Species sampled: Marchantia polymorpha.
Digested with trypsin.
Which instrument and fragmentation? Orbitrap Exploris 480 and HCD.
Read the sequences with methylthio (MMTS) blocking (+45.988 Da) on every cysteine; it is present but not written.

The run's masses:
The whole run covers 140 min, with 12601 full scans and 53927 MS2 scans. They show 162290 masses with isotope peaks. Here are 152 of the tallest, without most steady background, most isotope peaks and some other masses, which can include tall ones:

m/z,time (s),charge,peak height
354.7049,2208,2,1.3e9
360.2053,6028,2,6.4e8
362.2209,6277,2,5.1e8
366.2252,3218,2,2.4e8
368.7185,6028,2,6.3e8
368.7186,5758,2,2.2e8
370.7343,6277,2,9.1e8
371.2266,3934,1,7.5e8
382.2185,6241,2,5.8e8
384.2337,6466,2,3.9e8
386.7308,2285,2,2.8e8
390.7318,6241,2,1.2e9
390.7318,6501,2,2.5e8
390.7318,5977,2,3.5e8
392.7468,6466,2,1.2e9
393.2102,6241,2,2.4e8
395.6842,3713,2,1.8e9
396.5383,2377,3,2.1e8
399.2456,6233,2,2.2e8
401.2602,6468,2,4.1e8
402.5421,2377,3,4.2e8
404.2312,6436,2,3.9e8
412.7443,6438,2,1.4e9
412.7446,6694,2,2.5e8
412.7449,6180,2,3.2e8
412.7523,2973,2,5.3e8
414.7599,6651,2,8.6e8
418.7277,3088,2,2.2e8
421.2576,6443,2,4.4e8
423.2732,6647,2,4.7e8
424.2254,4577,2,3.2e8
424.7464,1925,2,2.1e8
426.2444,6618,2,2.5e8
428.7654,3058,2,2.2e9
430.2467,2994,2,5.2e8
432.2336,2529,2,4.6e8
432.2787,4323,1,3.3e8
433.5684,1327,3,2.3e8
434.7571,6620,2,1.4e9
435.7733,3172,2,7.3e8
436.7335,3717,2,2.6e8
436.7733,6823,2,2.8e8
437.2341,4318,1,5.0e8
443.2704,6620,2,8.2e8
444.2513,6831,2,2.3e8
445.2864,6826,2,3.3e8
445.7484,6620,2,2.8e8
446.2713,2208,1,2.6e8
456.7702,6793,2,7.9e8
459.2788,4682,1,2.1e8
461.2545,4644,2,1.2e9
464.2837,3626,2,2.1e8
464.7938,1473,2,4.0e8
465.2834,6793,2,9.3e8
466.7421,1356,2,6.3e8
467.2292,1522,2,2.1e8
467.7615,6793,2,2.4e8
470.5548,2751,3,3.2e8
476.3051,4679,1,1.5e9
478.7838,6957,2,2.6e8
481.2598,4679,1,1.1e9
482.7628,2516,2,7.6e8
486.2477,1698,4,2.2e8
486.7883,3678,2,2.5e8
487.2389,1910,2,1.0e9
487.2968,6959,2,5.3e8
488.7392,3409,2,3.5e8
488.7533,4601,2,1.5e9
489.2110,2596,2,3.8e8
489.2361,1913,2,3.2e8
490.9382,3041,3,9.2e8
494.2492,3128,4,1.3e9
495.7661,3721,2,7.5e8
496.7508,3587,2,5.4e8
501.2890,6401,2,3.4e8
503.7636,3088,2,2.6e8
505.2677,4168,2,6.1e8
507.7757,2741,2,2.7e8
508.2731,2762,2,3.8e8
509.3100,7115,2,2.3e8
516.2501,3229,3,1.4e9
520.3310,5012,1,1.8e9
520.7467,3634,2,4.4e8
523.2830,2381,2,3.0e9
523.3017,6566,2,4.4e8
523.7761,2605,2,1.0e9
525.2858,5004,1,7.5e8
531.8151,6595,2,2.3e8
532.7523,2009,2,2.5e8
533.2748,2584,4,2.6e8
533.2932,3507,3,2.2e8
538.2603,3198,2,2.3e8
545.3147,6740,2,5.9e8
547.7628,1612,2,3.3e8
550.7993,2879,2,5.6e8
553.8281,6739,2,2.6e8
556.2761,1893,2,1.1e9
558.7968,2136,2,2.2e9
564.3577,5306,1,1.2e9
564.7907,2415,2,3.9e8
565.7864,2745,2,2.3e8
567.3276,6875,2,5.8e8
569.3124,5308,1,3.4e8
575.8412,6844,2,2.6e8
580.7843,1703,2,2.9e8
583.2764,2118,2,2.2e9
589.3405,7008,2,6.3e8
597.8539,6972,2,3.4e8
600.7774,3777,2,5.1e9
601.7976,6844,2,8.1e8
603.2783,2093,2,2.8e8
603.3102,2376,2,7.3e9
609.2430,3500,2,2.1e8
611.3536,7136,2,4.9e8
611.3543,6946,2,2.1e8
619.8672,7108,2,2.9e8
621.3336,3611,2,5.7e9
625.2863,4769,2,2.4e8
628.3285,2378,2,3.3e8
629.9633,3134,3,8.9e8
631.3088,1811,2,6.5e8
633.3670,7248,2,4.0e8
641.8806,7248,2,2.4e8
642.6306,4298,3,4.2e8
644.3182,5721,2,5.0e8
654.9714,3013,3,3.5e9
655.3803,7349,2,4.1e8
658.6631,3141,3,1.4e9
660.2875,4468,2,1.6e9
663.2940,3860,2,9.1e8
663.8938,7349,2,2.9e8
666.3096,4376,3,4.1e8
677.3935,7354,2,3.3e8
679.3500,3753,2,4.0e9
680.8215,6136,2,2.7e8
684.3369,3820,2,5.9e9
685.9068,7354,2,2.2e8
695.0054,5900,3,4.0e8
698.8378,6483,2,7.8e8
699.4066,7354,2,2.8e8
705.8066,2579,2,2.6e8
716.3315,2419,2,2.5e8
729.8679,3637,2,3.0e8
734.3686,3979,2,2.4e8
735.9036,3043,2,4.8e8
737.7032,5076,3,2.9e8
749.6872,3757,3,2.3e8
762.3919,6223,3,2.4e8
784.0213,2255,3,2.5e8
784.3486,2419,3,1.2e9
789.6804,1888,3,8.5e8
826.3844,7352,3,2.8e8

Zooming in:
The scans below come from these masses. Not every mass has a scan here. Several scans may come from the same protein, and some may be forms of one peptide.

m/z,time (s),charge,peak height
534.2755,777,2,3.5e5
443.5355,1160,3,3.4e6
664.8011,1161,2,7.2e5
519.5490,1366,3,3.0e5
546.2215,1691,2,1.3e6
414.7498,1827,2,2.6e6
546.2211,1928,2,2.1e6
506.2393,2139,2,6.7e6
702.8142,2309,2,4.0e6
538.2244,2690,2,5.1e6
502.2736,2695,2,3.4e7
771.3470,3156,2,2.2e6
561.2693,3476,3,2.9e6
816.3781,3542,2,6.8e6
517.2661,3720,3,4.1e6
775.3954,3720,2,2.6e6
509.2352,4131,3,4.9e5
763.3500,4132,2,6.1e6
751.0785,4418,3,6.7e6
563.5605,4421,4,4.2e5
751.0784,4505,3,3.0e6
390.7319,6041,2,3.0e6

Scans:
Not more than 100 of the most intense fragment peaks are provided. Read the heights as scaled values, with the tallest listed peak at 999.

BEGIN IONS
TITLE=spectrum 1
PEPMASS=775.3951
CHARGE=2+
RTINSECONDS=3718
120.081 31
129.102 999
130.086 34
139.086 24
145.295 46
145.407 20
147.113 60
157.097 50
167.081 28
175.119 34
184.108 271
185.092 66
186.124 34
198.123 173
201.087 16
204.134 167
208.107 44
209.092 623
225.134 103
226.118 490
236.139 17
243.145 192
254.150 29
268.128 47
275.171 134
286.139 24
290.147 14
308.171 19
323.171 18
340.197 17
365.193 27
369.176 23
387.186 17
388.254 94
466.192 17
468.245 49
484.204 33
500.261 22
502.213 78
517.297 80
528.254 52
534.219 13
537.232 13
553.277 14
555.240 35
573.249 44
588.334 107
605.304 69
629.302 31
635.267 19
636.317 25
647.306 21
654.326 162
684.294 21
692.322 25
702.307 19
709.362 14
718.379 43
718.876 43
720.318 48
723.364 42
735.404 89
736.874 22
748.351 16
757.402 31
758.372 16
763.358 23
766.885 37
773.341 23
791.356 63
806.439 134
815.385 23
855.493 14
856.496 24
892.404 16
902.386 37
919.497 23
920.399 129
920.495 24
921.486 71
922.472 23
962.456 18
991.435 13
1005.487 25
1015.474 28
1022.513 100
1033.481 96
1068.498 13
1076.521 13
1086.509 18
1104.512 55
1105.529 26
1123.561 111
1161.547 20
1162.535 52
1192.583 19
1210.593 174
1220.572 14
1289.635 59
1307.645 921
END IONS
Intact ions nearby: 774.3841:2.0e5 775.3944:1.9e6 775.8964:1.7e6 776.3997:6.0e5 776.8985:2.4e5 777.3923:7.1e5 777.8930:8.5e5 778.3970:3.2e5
Marked peaks: 147.11: y1 +K; 204.13: y2 +G; 275.17: y3 +A; 388.25: y4 +L; 517.30: y5 +E; 588.33: y6 +A; 735.40: y7 +F; 806.44: y8 +A; 1022.51: y10 +TD; 1123.56: y11 +T; 1210.59: y12 +S; 1307.65: y13 +P; 654.33: y13 2+; 718.38: y14 2+ +K; 243.15: b2 +NK; 340.20: b3 +P; 815.39: b8; 962.46: b9 +F; 1162.54: b11 +AE; 129.10: y1-H2O; 130.09: y1-NH3; 186.12: y2-H2O; 1005.49: y10-NH3; 553.28: y11-H2O 2+; 1192.58: y12-H2O; 1289.64: y13-H2O; 709.36: y14-H2O 2+; 225.13: b2-H2O; 226.12: b2-NH3; 323.17: b3-NH3; 1015.47: b10-H2O; 629.30: b12-H2O 2+; 766.89: precursor-NH3 2+; 157.10: internal PS-CO; 167.08: internal PS-H2O; 185.09: internal PS; 201.09: internal AE; 268.13: internal PST-H2O; 286.14: internal PST; 290.15: internal AFA; 387.19: internal PSTT; 502.21: internal PSTTD; 573.25: internal PSTTDA; 120.08: immonium F; 718.88: y14 2+ isotope
Likeliest peptide: NKPSTTDAFAELAGK [99%]
Protein: ENTH domain-containing protein (AXG93_3271s1420, A0A176VMN3)

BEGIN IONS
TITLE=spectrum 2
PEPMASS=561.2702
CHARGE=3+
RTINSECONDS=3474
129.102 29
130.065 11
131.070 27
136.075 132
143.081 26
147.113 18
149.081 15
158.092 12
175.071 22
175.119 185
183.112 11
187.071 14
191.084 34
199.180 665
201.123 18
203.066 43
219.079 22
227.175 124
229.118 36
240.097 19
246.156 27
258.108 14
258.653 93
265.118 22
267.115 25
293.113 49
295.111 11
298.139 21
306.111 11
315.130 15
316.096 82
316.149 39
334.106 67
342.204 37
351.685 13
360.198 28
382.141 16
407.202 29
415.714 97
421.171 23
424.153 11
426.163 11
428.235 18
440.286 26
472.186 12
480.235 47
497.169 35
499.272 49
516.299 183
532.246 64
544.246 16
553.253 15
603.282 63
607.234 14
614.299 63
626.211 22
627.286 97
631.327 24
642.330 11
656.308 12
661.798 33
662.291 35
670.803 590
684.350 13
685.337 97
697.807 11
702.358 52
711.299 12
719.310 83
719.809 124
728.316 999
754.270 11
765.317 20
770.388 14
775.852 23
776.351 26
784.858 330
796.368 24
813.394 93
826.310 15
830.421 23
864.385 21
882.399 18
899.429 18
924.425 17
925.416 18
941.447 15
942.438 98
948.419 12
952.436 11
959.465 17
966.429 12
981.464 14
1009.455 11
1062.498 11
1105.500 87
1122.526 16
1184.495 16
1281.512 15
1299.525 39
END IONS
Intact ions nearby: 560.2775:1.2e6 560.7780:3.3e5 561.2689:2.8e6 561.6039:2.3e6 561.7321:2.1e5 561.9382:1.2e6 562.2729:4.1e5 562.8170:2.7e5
Marked peaks: 175.12: y1 +R; 516.30: y4 +ANR; 258.65: y4 2+; 631.33: y5 +D; 702.36: y6 +A; 351.69: y6 2+; 830.42: y7 +Q; 415.71: y7 2+; 959.47: y8 +E; 480.24: y8 2+; 1122.53: y9 +Y; 627.29: y10 2+ +M; 670.80: y11 2+ +S; 728.32: y12 2+ +D; 784.86: y13 2+ +L; 227.18: b2 +LL; 342.20: b3 +D; 158.09: y1-NH3; 428.24: y3-NH3; 499.27: y4-NH3; 614.30: y5-NH3; 684.35: y6-H2O; 685.34: y6-NH3; 813.39: y7-NH3; 407.20: y7-NH3 2+; 941.45: y8-H2O; 942.44: y8-NH3; 1105.50: y9-NH3; 553.25: y9-NH3 2+; 661.80: y11-H2O 2+; 662.29: y11-NH3 2+; 719.31: y12-H2O 2+; 719.81: y12-NH3 2+; 775.85: y13-H2O 2+; 776.35: y13-NH3 2+; 199.18: a2; 175.07: internal DS-CO; 187.07: internal AD; 191.08: internal SM-CO; 201.12: internal LD-CO; 203.07: internal DS; 219.08: internal SM; 229.12: internal LD; 240.10: internal EQ-H2O; 258.11: internal EQ; 265.12: internal YE-CO; 267.12: internal MY-CO; 293.11: internal YE; 295.11: internal MY; 298.14: internal LDS-H2O; 315.13: internal QAD; 316.10: internal DSM-H2O; 316.15: internal LDS; 334.11: internal DSM; 382.14: internal SMY; 421.17: internal YEQ; 424.15: internal MYE; 497.17: internal DSMY; 136.08: immonium Y
Likeliest peptide: LLDSMYEQADANRR [99%]
Protein: ENTH domain-containing protein (AXG93_3271s1420, A0A176VMN3)

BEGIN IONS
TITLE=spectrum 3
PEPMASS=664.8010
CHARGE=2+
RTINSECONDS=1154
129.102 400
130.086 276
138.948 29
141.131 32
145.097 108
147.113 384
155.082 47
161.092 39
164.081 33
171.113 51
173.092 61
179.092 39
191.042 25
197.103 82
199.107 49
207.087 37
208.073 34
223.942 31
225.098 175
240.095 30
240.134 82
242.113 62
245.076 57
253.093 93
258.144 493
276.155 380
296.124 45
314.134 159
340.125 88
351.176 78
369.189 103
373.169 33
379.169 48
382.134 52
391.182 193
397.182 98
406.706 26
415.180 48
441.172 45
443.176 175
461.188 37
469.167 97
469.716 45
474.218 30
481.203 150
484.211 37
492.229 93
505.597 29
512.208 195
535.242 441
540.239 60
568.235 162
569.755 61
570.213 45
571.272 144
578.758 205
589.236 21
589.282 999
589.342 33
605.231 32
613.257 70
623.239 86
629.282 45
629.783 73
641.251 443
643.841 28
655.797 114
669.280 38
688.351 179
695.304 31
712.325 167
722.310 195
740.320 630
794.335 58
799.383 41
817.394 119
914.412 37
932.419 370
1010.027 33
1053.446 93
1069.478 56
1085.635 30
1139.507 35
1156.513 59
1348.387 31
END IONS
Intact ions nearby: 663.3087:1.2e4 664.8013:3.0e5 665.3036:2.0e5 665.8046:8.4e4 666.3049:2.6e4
Marked peaks: 147.11: y1 +K; 276.16: y2 +E; 391.18: y3 +D; 492.23: y4 +T; 589.28: y5 +P; 688.35: y6 +V; 817.39: y7 +E; 932.42: y8 +D; 1069.48: y9 +H; 535.24: y9 2+; 1156.51: y10 +S; 578.76: y10 2+; 629.28: y11 2+ +T; 173.09: b2 +AT; 397.18: b4 +SH; 512.21: b5 +D; 641.25: b6 +E; 740.32: b7 +V; 469.72: b9 2+ +PT; 1053.45: b10 +D; 129.10: y1-H2O; 130.09: y1-NH3; 258.14: y2-H2O; 373.17: y3-H2O; 474.22: y4-H2O; 571.27: y5-H2O; 799.38: y7-H2O; 914.41: y8-H2O; 569.76: y10-H2O 2+; 155.08: b2-H2O; 242.11: b3-H2O; 379.17: b4-H2O; 623.24: b6-H2O; 722.31: b7-H2O; 145.10: a2; 369.19: a4; 484.21: a5; 613.26: a6; 712.33: a7; 655.80: precursor-H2O 2+; 171.11: internal PT-CO; 197.10: internal SH-CO; 199.11: internal PT; 207.09: internal SH-H2O; 225.10: internal SH; 245.08: internal DE; 253.09: internal HD; 296.12: internal PTD-H2O; 314.13: internal PTD; 340.13: internal SHD; 382.13: internal HDE; 441.17: internal TSHD; 443.18: internal PTDE; 469.17: internal SHDE; 481.20: internal HDEV
Likeliest peptide: ATSHDEVPTDEK [99%]
Protein: ENTH domain-containing protein (AXG93_3271s1420, A0A176VMN3)

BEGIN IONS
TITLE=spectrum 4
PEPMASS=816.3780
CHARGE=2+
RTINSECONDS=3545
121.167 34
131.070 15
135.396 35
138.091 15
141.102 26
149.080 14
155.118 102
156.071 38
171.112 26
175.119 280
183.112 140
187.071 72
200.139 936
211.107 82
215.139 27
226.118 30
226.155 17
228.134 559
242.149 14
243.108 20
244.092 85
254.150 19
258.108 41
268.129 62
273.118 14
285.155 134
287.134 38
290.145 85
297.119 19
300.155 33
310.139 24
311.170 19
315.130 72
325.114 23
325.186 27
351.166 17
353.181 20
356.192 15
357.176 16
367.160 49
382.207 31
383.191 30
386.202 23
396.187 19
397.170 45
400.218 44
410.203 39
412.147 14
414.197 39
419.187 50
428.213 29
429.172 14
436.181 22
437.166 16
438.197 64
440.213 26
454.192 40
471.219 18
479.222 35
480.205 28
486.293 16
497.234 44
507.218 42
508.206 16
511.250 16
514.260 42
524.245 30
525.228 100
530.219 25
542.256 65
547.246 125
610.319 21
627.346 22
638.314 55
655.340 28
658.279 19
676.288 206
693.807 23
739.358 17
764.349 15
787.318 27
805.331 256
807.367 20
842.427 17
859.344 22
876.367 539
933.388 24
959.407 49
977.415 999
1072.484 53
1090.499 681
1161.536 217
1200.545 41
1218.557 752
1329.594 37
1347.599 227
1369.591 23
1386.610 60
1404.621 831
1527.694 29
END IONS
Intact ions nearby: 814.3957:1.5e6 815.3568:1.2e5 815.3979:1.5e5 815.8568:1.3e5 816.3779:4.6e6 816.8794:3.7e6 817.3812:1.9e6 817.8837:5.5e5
Marked peaks: 175.12: y1 +R; 290.15: y2 +D; 419.19: y3 +E; 547.25: y4 +Q; 676.29: y5 +E; 805.33: y6 +E; 876.37: y7 +A; 977.42: y8 +T; 1090.50: y9 +L; 1161.54: y10 +A; 1218.56: y11 +G; 1347.60: y12 +E; 1404.62: y13 +G; 228.13: b2 +NL; 285.16: b3 +G; 414.20: b4 +E; 471.22: b5 +G; 542.26: b6 +A; 655.34: b7 +L; 273.12: y2-NH3; 530.22: y4-NH3; 658.28: y5-H2O; 787.32: y6-H2O; 859.34: y7-NH3; 959.41: y8-H2O; 480.21: y8-H2O 2+; 1072.48: y9-H2O; 1200.55: y11-H2O; 1329.59: y12-H2O; 1386.61: y13-H2O; 693.81: y13-H2O 2+; 211.11: b2-NH3; 268.13: b3-NH3; 396.19: b4-H2O; 397.17: b4-NH3; 454.19: b5-NH3; 524.25: b6-H2O; 525.23: b6-NH3; 638.31: b7-NH3; 739.36: b8-NH3; 200.14: a2; 386.20: a4; 514.26: a6; 627.35: a7; 807.37: precursor-H2O 2+; 171.11: internal LG; 187.07: internal GE; 215.14: internal LT; 242.15: internal GAL; 244.09: internal GEG; 258.11: internal EQ; 300.16: internal LGE; 315.13: internal GEGA; 357.18: internal LGEG
Likeliest peptide: NLGEGALTAEEQEDR [99%]
Protein: ENTH domain-containing protein (AXG93_3271s1420, A0A176VMN3)

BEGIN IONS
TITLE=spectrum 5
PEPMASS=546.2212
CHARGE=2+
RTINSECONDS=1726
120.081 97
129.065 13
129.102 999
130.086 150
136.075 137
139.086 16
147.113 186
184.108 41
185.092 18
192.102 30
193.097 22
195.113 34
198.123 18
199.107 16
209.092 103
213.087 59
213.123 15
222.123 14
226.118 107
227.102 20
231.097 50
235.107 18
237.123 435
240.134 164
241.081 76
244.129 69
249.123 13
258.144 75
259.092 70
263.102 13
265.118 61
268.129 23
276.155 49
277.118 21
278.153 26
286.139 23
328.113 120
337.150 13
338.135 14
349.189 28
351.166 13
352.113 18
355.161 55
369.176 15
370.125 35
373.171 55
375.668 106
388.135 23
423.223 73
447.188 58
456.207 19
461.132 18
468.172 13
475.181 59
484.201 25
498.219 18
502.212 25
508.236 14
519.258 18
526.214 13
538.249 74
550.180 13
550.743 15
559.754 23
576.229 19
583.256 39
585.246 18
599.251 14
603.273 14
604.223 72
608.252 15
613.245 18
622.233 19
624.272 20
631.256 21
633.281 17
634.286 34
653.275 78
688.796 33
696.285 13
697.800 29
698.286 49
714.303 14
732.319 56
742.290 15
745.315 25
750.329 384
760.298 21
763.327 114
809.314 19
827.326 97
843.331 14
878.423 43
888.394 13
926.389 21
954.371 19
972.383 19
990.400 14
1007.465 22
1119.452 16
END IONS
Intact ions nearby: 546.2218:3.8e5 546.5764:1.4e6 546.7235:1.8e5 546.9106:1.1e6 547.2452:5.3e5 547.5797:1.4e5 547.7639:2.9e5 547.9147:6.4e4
Marked peaks: 147.11: y1 +K; 278.15: y2 +M; 349.19: y3 +A; 583.26: y5 +SM(ox); 698.29: y6 +D; 827.33: y7 +E; 265.12: b2 +TY; 129.10: y1-H2O; 130.09: y1-NH3; 519.26: y5-CH4SO; 634.29: y6-CH4SO; 763.33: y7-CH4SO; 809.31: y7-H2O; 926.39: y8-CH4SO; 972.38: y8-H2O; 237.12: a2; 136.08: immonium Y
Likeliest peptide: TYEDSM(ox)AMK [99%]
Protein: ENTH domain-containing protein (AXG93_3271s1420, A0A176VMN3)
Likely interfering peptide: DKEEEEKPDDFEK/3 at m/z 546.58, with 244.13: b2; 276.16: y2; 373.17: b3; 423.22: y3; 502.21: b4; 538.25: y4; 631.26: b5; 653.28: y5; 750.33: y6; 760.30: b6; 878.42: y7; 888.39: b7; 1007.47: y8

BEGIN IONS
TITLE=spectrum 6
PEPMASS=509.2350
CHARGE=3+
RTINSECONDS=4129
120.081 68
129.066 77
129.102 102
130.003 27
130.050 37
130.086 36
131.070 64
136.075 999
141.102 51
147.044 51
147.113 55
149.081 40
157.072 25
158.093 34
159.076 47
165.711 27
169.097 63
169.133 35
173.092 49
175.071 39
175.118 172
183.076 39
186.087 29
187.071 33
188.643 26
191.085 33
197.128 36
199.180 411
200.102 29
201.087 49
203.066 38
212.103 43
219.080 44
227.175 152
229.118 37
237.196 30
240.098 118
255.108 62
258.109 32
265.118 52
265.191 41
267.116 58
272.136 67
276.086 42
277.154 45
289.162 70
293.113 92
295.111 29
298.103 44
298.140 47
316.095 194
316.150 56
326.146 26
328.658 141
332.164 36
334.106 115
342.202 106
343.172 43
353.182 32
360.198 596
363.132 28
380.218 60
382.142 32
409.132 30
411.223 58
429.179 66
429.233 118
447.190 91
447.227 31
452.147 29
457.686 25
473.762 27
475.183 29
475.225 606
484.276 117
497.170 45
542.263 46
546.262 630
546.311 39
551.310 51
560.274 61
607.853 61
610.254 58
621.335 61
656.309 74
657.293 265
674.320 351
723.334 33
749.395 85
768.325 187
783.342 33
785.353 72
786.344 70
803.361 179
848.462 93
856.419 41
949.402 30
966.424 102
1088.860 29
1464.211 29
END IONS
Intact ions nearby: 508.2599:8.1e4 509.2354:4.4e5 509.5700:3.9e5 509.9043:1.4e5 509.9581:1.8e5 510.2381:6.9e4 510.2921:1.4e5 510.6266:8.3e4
Relative to scan 2, the neutral mass is about 156.11 Da lighter. The peaks in common include that scan's b2, b3 and y1. Moved by the same mass: that scan's y4 to 360.20 (y3 here), y5 to 475.23 (y4 here), y6 to 546.26 (y5 here), y7 to 674.32 (y6 here), y8 to 803.36 (y7 here).
Marked peaks: 175.12: y1 +R; 289.16: y2 +N; 360.20: y3 +A; 475.23: y4 +D; 546.26: y5 +A; 674.32: y6 +Q; 803.36: y7 +E; 966.42: y8 +Y; 227.18: b2 +LL; 342.20: b3 +D; 429.23: b4 +S; 560.27: b5 +M; 723.33: b6 +Y; 158.09: y1-NH3; 272.14: y2-NH3; 343.17: y3-NH3; 265.12: y5-NH3 2+; 656.31: y6-H2O; 657.29: y6-NH3; 328.66: y6-H2O 2+; 785.35: y7-H2O; 949.40: y8-NH3; 411.22: b4-H2O; 542.26: b5-H2O; 199.18: a2; 159.08: internal AD-CO; 175.07: internal DS-CO; 186.09: internal AN; 187.07: internal AD; 191.09: internal SM-CO; 200.10: internal QA; 203.07: internal DS; 219.08: internal SM; 229.12: internal LD; 240.10: internal EQ-H2O; 258.11: internal EQ; 267.12: internal MY-CO; 293.11: internal YE; 295.11: internal MY; 298.14: internal LDS-H2O; 316.10: internal DSM-H2O; 316.15: internal LDS; 334.11: internal DSM; 382.14: internal SMY; 447.19: internal LDSM; 497.17: internal DSMY; 136.08: immonium Y
Likeliest peptide: LLDSMYEQADANR [99%]
Protein: ENTH domain-containing protein (AXG93_3271s1420, A0A176VMN3)

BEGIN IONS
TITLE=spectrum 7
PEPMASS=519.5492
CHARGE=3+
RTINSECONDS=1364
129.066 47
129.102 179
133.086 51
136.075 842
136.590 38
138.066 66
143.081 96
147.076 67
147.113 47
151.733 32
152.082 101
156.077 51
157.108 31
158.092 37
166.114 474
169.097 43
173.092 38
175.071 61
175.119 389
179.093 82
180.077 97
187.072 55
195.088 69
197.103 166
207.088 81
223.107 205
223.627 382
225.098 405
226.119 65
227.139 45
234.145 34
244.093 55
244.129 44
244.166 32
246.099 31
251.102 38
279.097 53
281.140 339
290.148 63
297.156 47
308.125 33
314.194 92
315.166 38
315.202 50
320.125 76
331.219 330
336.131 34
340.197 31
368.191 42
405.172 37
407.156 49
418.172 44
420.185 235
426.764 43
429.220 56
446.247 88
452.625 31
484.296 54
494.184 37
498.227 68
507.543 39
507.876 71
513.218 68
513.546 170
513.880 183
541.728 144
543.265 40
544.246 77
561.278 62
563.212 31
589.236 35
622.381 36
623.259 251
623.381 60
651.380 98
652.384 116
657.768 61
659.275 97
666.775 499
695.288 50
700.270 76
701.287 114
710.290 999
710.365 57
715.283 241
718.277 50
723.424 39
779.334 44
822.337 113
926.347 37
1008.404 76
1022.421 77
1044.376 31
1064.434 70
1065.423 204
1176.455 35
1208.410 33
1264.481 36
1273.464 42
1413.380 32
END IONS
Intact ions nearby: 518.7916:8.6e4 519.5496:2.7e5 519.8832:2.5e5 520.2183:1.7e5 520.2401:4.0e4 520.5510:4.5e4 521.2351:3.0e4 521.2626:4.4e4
Marked peaks: 175.12: y1 +R; 331.22: y2 +R; 166.11: y2 2+; 446.25: y3 +D; 223.63: y3 2+; 561.28: y4 +D; 281.14: y4 2+; 420.19: y6 2+ +YD; 513.22: y8 2+ +GE; 541.73: y9 2+ +G; 623.26: y10 2+ +Y; 666.78: y11 2+ +S; 710.29: y12 2+ +S; 225.10: b2 +HS; 589.24: b6; 718.28: b7 +E; 157.11: y1-H2O; 158.09: y1-NH3; 314.19: y2-NH3; 429.22: y3-NH3; 543.27: y4-H2O; 544.25: y4-NH3; 659.28: y5-NH3; 822.34: y6-NH3; 1008.40: y8-NH3; 1064.43: y9-H2O; 1065.42: y9-NH3; 657.77: y11-H2O 2+; 701.29: y12-H2O 2+; 207.09: b2-H2O; 700.27: b7-H2O; 1208.41: b11-H2O; 197.10: a2; 513.55: precursor-H2O 3+; 147.08: internal SS-CO; 175.07: internal SS; 187.07: internal GE; 223.11: internal SY-CO; 244.09: internal GGE; 251.10: internal SY; 279.10: internal YD; 308.13: internal SYG; 407.16: internal YGGE; 136.08: immonium Y; 513.88: precursor-H2O 3+ isotope
Likeliest peptide: HSSYGGEYDDDRR [99%]
Protein: ENTH domain-containing protein (AXG93_3271s1420, A0A176VMN3)

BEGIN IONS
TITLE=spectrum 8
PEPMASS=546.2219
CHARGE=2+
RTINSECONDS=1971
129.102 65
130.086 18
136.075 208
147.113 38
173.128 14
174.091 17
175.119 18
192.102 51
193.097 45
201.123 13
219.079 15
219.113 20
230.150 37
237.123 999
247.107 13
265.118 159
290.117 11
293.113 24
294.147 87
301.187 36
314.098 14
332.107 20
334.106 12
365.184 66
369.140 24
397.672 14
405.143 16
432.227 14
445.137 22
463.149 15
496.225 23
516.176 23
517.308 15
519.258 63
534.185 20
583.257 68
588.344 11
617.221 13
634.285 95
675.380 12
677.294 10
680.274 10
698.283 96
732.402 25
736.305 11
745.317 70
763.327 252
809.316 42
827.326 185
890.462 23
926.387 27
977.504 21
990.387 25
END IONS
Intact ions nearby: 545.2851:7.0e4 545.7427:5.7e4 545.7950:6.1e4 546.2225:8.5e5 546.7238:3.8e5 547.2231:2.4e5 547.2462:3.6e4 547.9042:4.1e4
Same precursor as scan 5, but 4 min later. A modification may sit on another residue here, which would move the fragments between the two sites. Shared peaks include that scan's b2, y1, y5, y6 and y7.
Marked peaks: 147.11: y1 +K; 294.15: y2 +M(ox); 365.18: y3 +A; 496.23: y4 +M; 583.26: y5 +S; 698.28: y6 +D; 827.33: y7 +E; 990.39: y8 +Y; 265.12: b2 +TY; 129.10: y1-H2O; 130.09: y1-NH3; 230.15: y2-CH4SO; 301.19: y3-CH4SO; 432.23: y4-CH4SO; 519.26: y5-CH4SO; 634.29: y6-CH4SO; 680.27: y6-H2O; 763.33: y7-CH4SO; 809.32: y7-H2O; 926.39: y8-CH4SO; 247.11: b2-H2O; 237.12: a2; 219.08: internal SM; 290.12: internal SMA; 293.11: internal YE; 314.10: internal EDS-H2O; 332.11: internal EDS; 334.11: internal DSM; 405.14: internal DSMA; 463.15: internal EDSM; 136.08: immonium Y
Likeliest peptide: TYEDSMAM(ox)K [99%]
Protein: ENTH domain-containing protein (AXG93_3271s1420, A0A176VMN3)

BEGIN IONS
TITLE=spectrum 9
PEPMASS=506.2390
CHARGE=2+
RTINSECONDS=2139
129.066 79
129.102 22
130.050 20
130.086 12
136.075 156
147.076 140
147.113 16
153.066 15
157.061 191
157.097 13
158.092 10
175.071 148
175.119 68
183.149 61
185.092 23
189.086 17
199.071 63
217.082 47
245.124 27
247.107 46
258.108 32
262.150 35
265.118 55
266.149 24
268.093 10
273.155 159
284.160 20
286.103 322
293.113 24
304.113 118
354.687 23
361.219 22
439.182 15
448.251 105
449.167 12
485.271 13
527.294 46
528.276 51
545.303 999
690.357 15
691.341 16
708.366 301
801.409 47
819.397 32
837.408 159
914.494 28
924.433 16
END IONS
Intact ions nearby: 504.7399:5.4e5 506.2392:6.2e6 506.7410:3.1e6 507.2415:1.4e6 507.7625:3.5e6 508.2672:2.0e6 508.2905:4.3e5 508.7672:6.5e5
Marked peaks: 175.12: y1 +R; 262.15: y2 +S; 361.22: y3 +V; 448.25: y4 +S; 545.30: y5 +P; 273.16: y5 2+; 708.37: y6 +Y; 354.69: y6 2+; 837.41: y7 +E; 924.43: y8 +S; 175.07: b2 +SS; 304.11: b3 +E; 158.09: y1-NH3; 245.12: y2-NH3; 527.29: y5-H2O; 528.28: y5-NH3; 690.36: y6-H2O; 691.34: y6-NH3; 819.40: y7-H2O; 157.06: b2-H2O; 286.10: b3-H2O; 449.17: b4-H2O; 147.08: a2; 157.10: internal PS-CO; 185.09: internal PS; 189.09: internal SE-CO; 199.07: internal SE-H2O; 217.08: internal SE; 265.12: internal EY-CO; 266.15: internal PSV-H2O; 284.16: internal PSV; 293.11: internal EY; 136.08: immonium Y
Likeliest peptide: SSEYPSVSR [99%]
Protein: ENTH domain-containing protein (AXG93_3271s1420, A0A176VMN3)

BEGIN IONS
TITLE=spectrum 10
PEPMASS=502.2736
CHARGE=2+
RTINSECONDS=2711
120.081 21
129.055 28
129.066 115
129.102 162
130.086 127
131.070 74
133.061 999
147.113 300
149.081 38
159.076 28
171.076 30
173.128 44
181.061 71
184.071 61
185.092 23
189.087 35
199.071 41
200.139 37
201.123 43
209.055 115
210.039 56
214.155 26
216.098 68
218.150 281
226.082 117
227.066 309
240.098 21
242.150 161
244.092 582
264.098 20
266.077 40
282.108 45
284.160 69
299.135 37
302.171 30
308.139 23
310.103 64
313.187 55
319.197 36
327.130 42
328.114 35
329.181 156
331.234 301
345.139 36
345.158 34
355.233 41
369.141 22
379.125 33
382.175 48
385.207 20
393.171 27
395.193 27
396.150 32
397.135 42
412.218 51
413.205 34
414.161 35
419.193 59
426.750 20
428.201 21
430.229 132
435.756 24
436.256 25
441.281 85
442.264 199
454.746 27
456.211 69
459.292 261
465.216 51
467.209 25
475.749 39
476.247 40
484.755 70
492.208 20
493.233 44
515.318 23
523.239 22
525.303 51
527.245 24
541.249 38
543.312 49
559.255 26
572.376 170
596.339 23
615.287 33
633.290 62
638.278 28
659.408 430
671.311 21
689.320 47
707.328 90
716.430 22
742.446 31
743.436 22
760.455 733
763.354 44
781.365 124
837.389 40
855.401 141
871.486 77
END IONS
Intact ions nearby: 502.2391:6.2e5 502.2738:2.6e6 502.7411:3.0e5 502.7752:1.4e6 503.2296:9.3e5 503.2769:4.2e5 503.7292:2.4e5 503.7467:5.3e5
Marked peaks: 147.11: y1 +K; 218.15: y2 +A; 331.23: y3 +L; 459.29: y4 +Q; 572.38: y5 +I; 659.41: y6 +S; 760.46: y7 +T; 244.09: b2 +DQ; 345.14: b3 +T; 129.10: y1-H2O; 130.09: y1-NH3; 200.14: y2-H2O; 201.12: y2-NH3; 441.28: y4-H2O; 442.26: y4-NH3; 742.45: y7-H2O; 743.44: y7-NH3; 871.49: y8-NH3; 435.76: y8-H2O 2+; 226.08: b2-H2O; 227.07: b2-NH3; 327.13: b3-H2O; 328.11: b3-NH3; 414.16: b4-H2O; 527.25: b5-H2O; 216.10: a2; 171.08: internal TS-H2O; 189.09: internal TS; 214.16: internal IQ-CO; 242.15: internal IQ; 284.16: internal TSI-H2O; 302.17: internal TSI; 313.19: internal QLA; 329.18: internal SIQ; 355.23: internal IQL; 430.23: internal QTSI; 436.26: y8-H2O 2+ isotope
Likeliest peptide: DQTSIQLAK [99%]
Protein: ENTH domain-containing protein (AXG93_3271s1420, A0A176VMN3)

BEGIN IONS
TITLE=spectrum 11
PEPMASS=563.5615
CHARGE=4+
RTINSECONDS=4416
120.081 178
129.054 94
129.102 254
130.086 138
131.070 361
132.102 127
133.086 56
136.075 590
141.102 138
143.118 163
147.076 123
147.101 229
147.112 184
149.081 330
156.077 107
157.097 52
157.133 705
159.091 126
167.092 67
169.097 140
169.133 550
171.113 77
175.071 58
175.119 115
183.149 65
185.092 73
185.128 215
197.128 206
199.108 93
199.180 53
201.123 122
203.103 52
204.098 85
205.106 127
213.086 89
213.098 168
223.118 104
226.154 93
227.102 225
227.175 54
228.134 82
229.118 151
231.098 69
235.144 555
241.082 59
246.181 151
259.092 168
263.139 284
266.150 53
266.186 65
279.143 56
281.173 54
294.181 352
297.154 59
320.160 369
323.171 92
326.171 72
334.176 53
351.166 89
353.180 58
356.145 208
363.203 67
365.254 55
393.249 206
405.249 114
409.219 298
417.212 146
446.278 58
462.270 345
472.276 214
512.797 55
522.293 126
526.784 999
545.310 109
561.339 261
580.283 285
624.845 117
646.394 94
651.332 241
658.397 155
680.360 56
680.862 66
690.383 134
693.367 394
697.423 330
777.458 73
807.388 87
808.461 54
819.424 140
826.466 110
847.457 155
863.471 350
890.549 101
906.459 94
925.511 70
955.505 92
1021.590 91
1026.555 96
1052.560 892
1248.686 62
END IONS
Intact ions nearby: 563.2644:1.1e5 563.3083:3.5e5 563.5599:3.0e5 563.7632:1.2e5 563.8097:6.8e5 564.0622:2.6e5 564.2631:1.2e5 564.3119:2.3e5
Marked peaks: 147.11: y1 +K; 246.18: y2 +V; 472.28: y4 +PE; 697.42: y6 +PK; 826.47: y7 +E; 955.51: y8 +E; 1052.56: y9 +P; 526.78: y9 2+; 1248.69: y11 +PV; 624.85: y11 2+; 185.13: b2 +AL; 646.39: b7; 129.10: y1-H2O; 130.09: y1-NH3; 808.46: y7-H2O; 680.36: y12-H2O 2+; 157.13: a2; 266.15: internal PAP; 294.18: internal PPV; 326.17: internal EPV; 356.15: internal EEP; 363.20: internal PAPP; 393.25: internal PPVV; 462.27: internal PAPPV; 522.29: internal PPVVE; 561.34: internal PAPPVV; 651.33: internal PPVVEE; 680.86: y12-H2O 2+ isotope
Likeliest peptide: ALPAPPVVEEPVPEEPKPEVK [99%]
Protein: ENTH domain-containing protein (AXG93_3271s1420, A0A176VMN3)

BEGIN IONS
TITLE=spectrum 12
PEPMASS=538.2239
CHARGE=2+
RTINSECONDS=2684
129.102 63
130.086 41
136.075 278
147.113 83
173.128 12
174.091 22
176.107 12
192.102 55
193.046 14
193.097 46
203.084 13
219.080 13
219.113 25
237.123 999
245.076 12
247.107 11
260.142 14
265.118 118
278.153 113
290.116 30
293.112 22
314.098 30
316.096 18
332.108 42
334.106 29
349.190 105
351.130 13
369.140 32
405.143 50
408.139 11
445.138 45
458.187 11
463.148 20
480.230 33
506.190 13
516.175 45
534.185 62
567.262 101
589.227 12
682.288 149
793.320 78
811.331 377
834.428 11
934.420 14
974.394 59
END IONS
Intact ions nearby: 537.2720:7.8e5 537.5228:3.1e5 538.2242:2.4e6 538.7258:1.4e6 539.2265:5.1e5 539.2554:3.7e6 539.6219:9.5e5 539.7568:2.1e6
Relative to scan 5, the neutral mass is about 15.99 Da lighter. The peaks in common include that scan's b2, y1, y2 and y3. Moved by the same mass: that scan's y5 to 567.26, y6 to 682.29, y7 to 811.33.
Marked peaks: 147.11: y1 +K; 278.15: y2 +M; 349.19: y3 +A; 480.23: y4 +M; 567.26: y5 +S; 682.29: y6 +D; 811.33: y7 +E; 974.39: y8 +Y; 265.12: b2 +TY; 129.10: y1-H2O; 130.09: y1-NH3; 260.14: y2-H2O; 793.32: y7-H2O; 247.11: b2-H2O; 237.12: a2; 203.08: internal MA; 219.08: internal SM; 245.08: internal ED; 290.12: internal SMA; 293.11: internal YE; 314.10: internal EDS-H2O; 316.10: internal DSM-H2O; 332.11: internal EDS; 334.11: internal DSM; 405.14: internal DSMA; 408.14: internal YED; 463.15: internal EDSM; 136.08: immonium Y
Likeliest peptide: TYEDSMAMK [99%]
Protein: ENTH domain-containing protein (AXG93_3271s1420, A0A176VMN3)

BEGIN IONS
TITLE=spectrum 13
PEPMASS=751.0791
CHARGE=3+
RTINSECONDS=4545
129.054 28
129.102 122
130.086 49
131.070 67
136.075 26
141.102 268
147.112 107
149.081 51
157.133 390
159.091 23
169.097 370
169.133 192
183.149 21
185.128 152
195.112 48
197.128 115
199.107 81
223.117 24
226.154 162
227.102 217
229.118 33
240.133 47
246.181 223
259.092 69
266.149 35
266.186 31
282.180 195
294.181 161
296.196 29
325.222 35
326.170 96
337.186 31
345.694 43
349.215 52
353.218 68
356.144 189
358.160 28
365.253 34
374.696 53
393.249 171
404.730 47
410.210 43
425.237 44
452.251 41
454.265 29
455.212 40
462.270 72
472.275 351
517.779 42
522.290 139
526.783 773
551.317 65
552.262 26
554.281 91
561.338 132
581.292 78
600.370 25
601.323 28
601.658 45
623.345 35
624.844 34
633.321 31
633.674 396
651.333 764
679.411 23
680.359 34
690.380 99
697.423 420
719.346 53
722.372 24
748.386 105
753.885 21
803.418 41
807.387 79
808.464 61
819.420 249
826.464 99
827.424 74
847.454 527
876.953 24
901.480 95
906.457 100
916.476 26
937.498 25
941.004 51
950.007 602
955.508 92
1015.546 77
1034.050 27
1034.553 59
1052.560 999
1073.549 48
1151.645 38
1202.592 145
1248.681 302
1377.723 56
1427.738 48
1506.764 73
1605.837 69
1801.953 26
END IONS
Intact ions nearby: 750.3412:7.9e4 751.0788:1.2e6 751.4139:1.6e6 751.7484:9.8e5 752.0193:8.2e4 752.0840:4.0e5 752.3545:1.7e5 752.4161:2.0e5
The same neutral mass as scan 11, at another charge, but 2 min later. The peaks in common include that scan's y4, y6, y7, y8, y9, y9 2+, y11 and y11 2+.
Marked peaks: 147.11: y1 +K; 246.18: y2 +V; 472.28: y4 +PE; 600.37: y5 +K; 697.42: y6 +P; 349.22: y6 2+; 826.46: y7 +E; 955.51: y8 +E; 1052.56: y9 +P; 526.78: y9 2+; 1248.68: y11 +PV; 624.84: y11 2+; 1377.72: y12 +E; 1506.76: y13 +E; 753.89: y13 2+; 1605.84: y14 +V; 803.42: y14 2+; 1801.95: y16 +PV; 901.48: y16 2+; 950.01: y17 2+ +P; 1034.05: y19 2+ +PA; 185.13: b2 +AL; 282.18: b3 +P; 353.22: b4 +A; 129.10: y1-H2O; 130.09: y1-NH3; 454.27: y4-H2O; 679.41: y6-H2O; 404.73: y7-H2O 2+; 937.50: y8-H2O; 1034.55: y9-H2O; 517.78: y9-H2O 2+; 680.36: y12-H2O 2+; 941.00: y17-H2O 2+; 157.13: a2; 325.22: a4; 141.10: internal PA-CO; 169.10: internal PA; 169.13: internal PV-CO; 195.11: internal PP; 197.13: internal PV; 199.11: internal EP-CO; 226.15: internal PK; 227.10: internal EP; 229.12: internal VE; 259.09: internal EE; 266.15: internal PAP; 294.18: internal PPV; 296.20: internal PVV; 326.17: internal EPV; 356.14: internal EEP; 358.16: internal VEE; 393.25: internal PPVV; 425.24: internal PVVE; 452.25: internal EPKP; 455.21: internal VEEP; 462.27: internal PAPPV; 522.29: internal PPVVE; 551.32: internal PKPEV; 552.26: internal PVPEE; 554.28: internal PVVEE; 561.34: internal PAPPVV; 581.29: internal PEEPK; 651.33: internal PPVVEE
Likeliest peptide: ALPAPPVVEEPVPEEPKPEVK [99%]
Protein: ENTH domain-containing protein (AXG93_3271s1420, A0A176VMN3)

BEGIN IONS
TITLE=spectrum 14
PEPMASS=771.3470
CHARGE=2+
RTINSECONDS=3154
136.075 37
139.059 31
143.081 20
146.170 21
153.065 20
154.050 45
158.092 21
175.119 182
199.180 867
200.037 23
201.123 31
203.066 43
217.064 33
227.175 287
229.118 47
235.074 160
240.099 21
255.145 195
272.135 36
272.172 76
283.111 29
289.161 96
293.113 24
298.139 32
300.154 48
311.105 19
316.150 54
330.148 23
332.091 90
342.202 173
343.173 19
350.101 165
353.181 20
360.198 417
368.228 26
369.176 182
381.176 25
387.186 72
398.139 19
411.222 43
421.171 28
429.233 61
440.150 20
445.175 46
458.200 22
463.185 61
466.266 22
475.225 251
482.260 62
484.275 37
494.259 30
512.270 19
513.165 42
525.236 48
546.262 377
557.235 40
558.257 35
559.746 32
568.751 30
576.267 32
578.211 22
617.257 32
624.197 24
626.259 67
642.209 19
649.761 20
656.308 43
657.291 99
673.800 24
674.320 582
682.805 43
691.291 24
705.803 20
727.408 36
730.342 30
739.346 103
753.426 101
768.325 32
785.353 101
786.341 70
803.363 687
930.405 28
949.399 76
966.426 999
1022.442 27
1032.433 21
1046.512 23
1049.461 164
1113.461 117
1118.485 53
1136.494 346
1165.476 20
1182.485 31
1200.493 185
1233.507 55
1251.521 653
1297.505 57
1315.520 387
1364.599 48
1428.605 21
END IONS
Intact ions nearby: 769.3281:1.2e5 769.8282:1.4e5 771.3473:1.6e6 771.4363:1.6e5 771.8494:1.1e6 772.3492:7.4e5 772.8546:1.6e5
Relative to scan 6, this peptide measures about 16.00 Da heavier. Recurring here: that scan's y1, y2, y3, y4, y5, y6, y7 and y8. Moved by the same mass: scan 6's b5 to 576.27.
Marked peaks: 175.12: y1 +R; 289.16: y2 +N; 360.20: y3 +A; 475.23: y4 +D; 546.26: y5 +A; 674.32: y6 +Q; 803.36: y7 +E; 966.43: y8 +Y; 1113.46: y9 +M(ox); 557.24: y9 2+; 1200.49: y10 +S; 1315.52: y11 +D; 1428.61: y12 +L; 227.18: b2 +LL; 342.20: b3 +D; 429.23: b4 +S; 576.27: b5 +M(ox); 158.09: y1-NH3; 272.14: y2-NH3; 343.17: y3-NH3; 458.20: y4-NH3; 656.31: y6-H2O; 657.29: y6-NH3; 785.35: y7-H2O; 786.34: y7-NH3; 949.40: y8-NH3; 525.24: y9-CH4SO 2+; 1136.49: y10-CH4SO; 1251.52: y11-CH4SO; 1297.51: y11-H2O; 1364.60: y12-CH4SO; 705.80: y12-H2O 2+; 411.22: b4-H2O; 512.27: b5-CH4SO; 558.26: b5-H2O; 1049.46: b9-H2O; 1165.48: b10-NH3; 199.18: a2; 739.35: precursor-CH4SO 2+; 201.12: internal LD-CO; 203.07: internal DS; 217.06: internal SM(ox)-H2O; 229.12: internal LD; 235.07: internal SM(ox); 283.11: internal M(ox)Y-CO; 293.11: internal YE; 298.14: internal LDS-H2O; 311.11: internal M(ox)Y; 316.15: internal LDS; 332.09: internal DSM(ox)-H2O; 350.10: internal DSM(ox); 398.14: internal SM(ox)Y; 421.17: internal YEQ; 440.15: internal M(ox)YE; 463.19: internal LDSM(ox); 513.17: internal DSM(ox)Y; 136.08: immonium Y
Likeliest peptide: LLDSM(ox)YEQADANR [99%]
Protein: ENTH domain-containing protein (AXG93_3271s1420, A0A176VMN3)

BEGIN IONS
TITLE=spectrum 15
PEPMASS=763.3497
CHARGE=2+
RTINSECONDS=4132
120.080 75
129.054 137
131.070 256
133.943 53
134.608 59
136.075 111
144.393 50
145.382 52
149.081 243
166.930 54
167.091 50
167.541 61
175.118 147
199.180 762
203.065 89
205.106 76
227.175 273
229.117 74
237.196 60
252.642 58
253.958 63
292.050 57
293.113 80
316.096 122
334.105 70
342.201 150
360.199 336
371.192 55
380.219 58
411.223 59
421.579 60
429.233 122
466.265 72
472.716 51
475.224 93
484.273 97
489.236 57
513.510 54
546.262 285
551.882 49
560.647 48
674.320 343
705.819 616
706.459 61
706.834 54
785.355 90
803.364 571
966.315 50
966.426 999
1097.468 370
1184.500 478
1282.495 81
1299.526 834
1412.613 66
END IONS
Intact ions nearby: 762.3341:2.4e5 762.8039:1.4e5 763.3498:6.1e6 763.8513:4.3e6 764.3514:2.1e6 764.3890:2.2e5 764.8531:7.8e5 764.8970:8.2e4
Same neutral mass as scan 6, in a different charge state and at about the same time. Shared peaks include scan 6's b4, y1, y3, y4, y5, y6, y7 and y8.
Marked peaks: 175.12: y1 +R; 360.20: y3 +AN; 475.22: y4 +D; 546.26: y5 +A; 674.32: y6 +Q; 803.36: y7 +E; 966.43: y8 +Y; 1097.47: y9 +M; 1184.50: y10 +S; 1299.53: y11 +D; 1412.61: y12 +L; 227.18: b2 +LL; 342.20: b3 +D; 429.23: b4 +S; 785.36: y7-H2O; 1282.50: y11-NH3; 411.22: b4-H2O; 199.18: a2; 203.07: internal DS; 229.12: internal LD; 293.11: internal YE; 316.10: internal DSM-H2O; 334.11: internal DSM; 136.08: immonium Y
Likeliest peptide: LLDSMYEQADANR [99%]
Protein: ENTH domain-containing protein (AXG93_3271s1420, A0A176VMN3)

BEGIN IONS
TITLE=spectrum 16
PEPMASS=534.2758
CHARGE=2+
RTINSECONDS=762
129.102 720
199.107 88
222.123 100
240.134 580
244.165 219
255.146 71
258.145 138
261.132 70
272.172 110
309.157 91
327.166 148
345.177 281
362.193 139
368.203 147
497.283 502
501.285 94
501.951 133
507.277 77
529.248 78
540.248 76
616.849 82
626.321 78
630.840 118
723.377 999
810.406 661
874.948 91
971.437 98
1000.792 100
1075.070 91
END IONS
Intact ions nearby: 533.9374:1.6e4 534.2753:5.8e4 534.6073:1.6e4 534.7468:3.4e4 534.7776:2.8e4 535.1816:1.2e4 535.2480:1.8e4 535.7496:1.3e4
Marked peaks: 272.17: y2 +PR; 497.28: y4 +PQ; 626.32: y5 +E; 723.38: y6 +P; 362.19: y6 2+; 810.41: y7 +S; 258.15: b2 +EK; 345.18: b3 +S; 255.15: y2-NH3; 240.13: b2-H2O; 327.17: b3-H2O
Likeliest peptide: EKSPEPQPR [99%]
Protein: ENTH domain-containing protein (AXG93_3271s1420, A0A176VMN3)

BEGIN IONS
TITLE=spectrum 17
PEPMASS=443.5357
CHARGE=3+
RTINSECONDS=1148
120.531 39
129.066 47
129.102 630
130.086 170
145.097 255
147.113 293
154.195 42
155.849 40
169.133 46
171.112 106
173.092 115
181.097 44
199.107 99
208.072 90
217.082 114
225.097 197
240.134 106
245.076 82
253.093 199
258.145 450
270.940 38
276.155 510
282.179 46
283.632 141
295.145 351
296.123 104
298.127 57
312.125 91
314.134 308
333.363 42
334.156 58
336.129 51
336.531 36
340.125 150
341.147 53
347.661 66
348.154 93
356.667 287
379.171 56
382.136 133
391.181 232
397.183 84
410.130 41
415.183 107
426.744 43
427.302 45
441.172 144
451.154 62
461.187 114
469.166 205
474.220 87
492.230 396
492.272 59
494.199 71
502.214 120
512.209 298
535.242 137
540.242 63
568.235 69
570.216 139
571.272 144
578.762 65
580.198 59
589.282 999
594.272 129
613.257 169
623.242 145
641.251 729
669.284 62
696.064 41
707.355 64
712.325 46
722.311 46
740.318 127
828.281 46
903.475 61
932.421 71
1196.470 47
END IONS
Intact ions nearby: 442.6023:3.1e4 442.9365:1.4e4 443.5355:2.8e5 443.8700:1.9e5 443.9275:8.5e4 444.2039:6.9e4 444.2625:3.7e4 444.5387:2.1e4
Same neutral mass as scan 3, at another charge and at about the same time. Shared peaks include scan 3's y1, y2, y3, y4, y5, y8, y9 2+ and y10 2+.
Marked peaks: 147.11: y1 +K; 276.16: y2 +E; 391.18: y3 +D; 492.23: y4 +T; 589.28: y5 +P; 295.15: y5 2+; 932.42: y8 +DEV; 535.24: y9 2+ +H; 578.76: y10 2+ +S; 173.09: b2 +AT; 397.18: b4 +SH; 512.21: b5 +D; 641.25: b6 +E; 740.32: b7 +V; 129.10: y1-H2O; 130.09: y1-NH3; 258.15: y2-H2O; 474.22: y4-H2O; 571.27: y5-H2O; 379.17: b4-H2O; 494.20: b5-H2O; 623.24: b6-H2O; 312.13: b6-H2O 2+; 722.31: b7-H2O; 145.10: a2; 613.26: a6; 712.33: a7; 171.11: internal PT-CO; 181.10: internal PT-H2O; 199.11: internal PT; 217.08: internal TD; 225.10: internal SH; 245.08: internal DE; 253.09: internal HD; 296.12: internal PTD-H2O; 314.13: internal PTD; 340.13: internal SHD; 382.14: internal HDE; 441.17: internal TSHD; 469.17: internal SHDE
Likeliest peptide: ATSHDEVPTDEK [99%]
Protein: ENTH domain-containing protein (AXG93_3271s1420, A0A176VMN3)

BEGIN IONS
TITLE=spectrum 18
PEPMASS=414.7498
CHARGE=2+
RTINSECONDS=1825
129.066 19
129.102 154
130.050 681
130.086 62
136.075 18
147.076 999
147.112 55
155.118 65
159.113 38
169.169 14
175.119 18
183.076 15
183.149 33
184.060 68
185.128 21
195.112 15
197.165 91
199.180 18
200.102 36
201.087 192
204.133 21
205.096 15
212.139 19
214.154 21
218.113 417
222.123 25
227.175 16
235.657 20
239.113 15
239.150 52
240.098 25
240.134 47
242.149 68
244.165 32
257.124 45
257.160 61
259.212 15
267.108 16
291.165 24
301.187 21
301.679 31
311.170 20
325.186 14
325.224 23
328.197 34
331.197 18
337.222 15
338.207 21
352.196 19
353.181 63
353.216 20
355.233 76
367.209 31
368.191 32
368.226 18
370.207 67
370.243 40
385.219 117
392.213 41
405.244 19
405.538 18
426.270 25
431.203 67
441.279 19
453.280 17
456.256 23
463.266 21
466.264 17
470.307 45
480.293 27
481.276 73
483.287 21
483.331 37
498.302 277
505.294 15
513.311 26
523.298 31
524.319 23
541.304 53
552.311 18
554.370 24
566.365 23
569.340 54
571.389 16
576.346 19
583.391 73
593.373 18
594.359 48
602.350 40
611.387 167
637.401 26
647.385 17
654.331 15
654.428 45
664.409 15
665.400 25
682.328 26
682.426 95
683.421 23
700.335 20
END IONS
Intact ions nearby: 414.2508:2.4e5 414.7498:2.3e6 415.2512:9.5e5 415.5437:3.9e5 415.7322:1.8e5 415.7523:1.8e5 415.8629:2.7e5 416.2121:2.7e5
Marked peaks: 147.08: y1 +Q; 218.11: y2 +A; 331.20: y3 +L; 257.16: b2 +KQ; 385.22: b3 +Q; 498.30: b4 +L; 611.39: b5 +L; 682.43: b6 +A; 129.07: y1-H2O; 130.05: y1-NH3; 200.10: y2-H2O; 201.09: y2-NH3; 426.27: y4-H2O; 239.15: b2-H2O; 240.13: b2-NH3; 367.21: b3-H2O; 368.19: b3-NH3; 480.29: b4-H2O; 481.28: b4-NH3; 593.37: b5-H2O; 594.36: b5-NH3; 664.41: b6-H2O; 665.40: b6-NH3; 470.31: a4; 583.39: a5; 654.43: a6; 185.13: internal LA; 199.18: internal LL-CO; 214.15: internal QL-CO; 227.18: internal LL; 242.15: internal QL; 257.12: internal QQ; 355.23: internal QLL; 370.21: internal QQL
Likeliest peptide: KQQLLAQ [98%]
Protein: ENTH domain-containing protein (AXG93_3271s1420, A0A176VMN3)

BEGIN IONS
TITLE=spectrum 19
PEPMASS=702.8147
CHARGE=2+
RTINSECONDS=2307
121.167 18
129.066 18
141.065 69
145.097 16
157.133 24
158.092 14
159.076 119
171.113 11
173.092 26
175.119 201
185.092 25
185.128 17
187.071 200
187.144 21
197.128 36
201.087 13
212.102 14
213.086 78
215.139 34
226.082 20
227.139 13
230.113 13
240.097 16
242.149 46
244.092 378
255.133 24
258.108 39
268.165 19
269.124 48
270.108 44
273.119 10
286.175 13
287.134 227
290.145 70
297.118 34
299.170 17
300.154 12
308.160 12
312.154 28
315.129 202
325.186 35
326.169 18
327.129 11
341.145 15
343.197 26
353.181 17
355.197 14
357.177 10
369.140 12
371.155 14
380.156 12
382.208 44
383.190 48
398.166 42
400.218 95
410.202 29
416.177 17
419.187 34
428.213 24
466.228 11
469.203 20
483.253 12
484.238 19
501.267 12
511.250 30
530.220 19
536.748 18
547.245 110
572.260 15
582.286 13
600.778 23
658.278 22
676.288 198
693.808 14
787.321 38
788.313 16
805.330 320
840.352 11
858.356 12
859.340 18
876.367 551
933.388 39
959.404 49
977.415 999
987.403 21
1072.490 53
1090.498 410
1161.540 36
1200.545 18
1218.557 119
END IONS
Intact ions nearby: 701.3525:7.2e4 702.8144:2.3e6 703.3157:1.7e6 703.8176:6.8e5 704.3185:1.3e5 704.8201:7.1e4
Against scan 4, this peptide measures about 227.13 Da lighter. The peaks in common include that scan's y4, y5, y6, y7, y8, y9, y10 and y11. Shifted by that mass: that scan's b4 to 187.07 (b2 here), b5 to 244.09 (b3 here), b6 to 315.13 (b4 here), b7 to 428.21 (b5 here).
Marked peaks: 175.12: y1 +R; 290.15: y2 +D; 419.19: y3 +E; 547.25: y4 +Q; 676.29: y5 +E; 805.33: y6 +E; 876.37: y7 +A; 977.42: y8 +T; 1090.50: y9 +L; 1161.54: y10 +A; 1218.56: y11 +G; 187.07: b2 +GE; 244.09: b3 +G; 315.13: b4 +A; 428.21: b5 +L; 158.09: y1-NH3; 273.12: y2-NH3; 530.22: y4-NH3; 658.28: y5-H2O; 787.32: y6-H2O; 858.36: y7-H2O; 859.34: y7-NH3; 959.40: y8-H2O; 1072.49: y9-H2O; 536.75: y9-H2O 2+; 572.26: y10-H2O 2+; 1200.55: y11-H2O; 600.78: y11-H2O 2+; 226.08: b3-H2O; 297.12: b4-H2O; 410.20: b5-H2O; 511.25: b6-H2O; 582.29: b7-H2O; 159.08: a2; 287.13: a4; 400.22: a5; 693.81: precursor-H2O 2+; 129.07: internal GA; 145.10: internal TA-CO; 157.13: internal AL-CO; 173.09: internal TA; 185.13: internal AL; 187.14: internal LT-CO; 197.13: internal LT-H2O; 201.09: internal AE; 215.14: internal LT; 230.11: internal EQ-CO; 240.10: internal EQ-H2O; 242.15: internal GAL; 258.11: internal EQ; 268.17: internal ALT-H2O; 286.18: internal ALT; 343.20: internal GALT
Likeliest peptide: GEGALTAEEQEDR [99%]
Protein: ENTH domain-containing protein (AXG93_3271s1420, A0A176VMN3)

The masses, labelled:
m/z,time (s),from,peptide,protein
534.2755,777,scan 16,EKSPEPQPR,ENTH domain-containing protein (A0A176VMN3)
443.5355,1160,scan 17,ATSHDEVPTDEK,ENTH domain-containing protein (A0A176VMN3)
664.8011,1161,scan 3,ATSHDEVPTDEK,ENTH domain-containing protein (A0A176VMN3)
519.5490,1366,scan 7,HSSYGGEYDDDRR,ENTH domain-containing protein (A0A176VMN3)
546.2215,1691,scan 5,TYEDSM(ox)AMK,ENTH domain-containing protein (A0A176VMN3)
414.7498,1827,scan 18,KQQLLAQ,ENTH domain-containing protein (A0A176VMN3)
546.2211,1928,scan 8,TYEDSMAM(ox)K,ENTH domain-containing protein (A0A176VMN3)
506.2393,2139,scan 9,SSEYPSVSR,ENTH domain-containing protein (A0A176VMN3)
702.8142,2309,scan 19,GEGALTAEEQEDR,ENTH domain-containing protein (A0A176VMN3)
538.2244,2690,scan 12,TYEDSMAMK,ENTH domain-containing protein (A0A176VMN3)
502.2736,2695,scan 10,DQTSIQLAK,ENTH domain-containing protein (A0A176VMN3)
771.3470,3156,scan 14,LLDSM(ox)YEQADANR,ENTH domain-containing protein (A0A176VMN3)
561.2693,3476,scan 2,LLDSMYEQADANRR,ENTH domain-containing protein (A0A176VMN3)
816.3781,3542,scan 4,NLGEGALTAEEQEDR,ENTH domain-containing protein (A0A176VMN3)
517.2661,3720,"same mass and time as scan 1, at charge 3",NKPSTTDAFAELAGK,ENTH domain-containing protein (A0A176VMN3)
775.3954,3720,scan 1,NKPSTTDAFAELAGK,ENTH domain-containing protein (A0A176VMN3)
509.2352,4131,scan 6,LLDSMYEQADANR,ENTH domain-containing protein (A0A176VMN3)
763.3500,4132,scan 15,LLDSMYEQADANR,ENTH domain-containing protein (A0A176VMN3)
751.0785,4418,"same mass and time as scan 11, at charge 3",ALPAPPVVEEPVPEEPKPEVK,ENTH domain-containing protein (A0A176VMN3)
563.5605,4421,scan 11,ALPAPPVVEEPVPEEPKPEVK,ENTH domain-containing protein (A0A176VMN3)
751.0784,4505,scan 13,ALPAPPVVEEPVPEEPKPEVK,ENTH domain-containing protein (A0A176VMN3)
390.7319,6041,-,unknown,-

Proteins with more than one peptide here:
- Scans 1, 2, 3, 4, 5, 6, 7, 8, 9, 10, 11, 12, 13, 14, 15, 16, 17, 18 and 19: 13 peptides of ENTH domain-containing protein (AXG93_3271s1420, A0A176VMN3). These scans cover residues 17-25, 39-50, 191-203, 325-333, 358-366, 375-404, 415-429, 455-469, 499-512 and 574-580 of its 762 residues.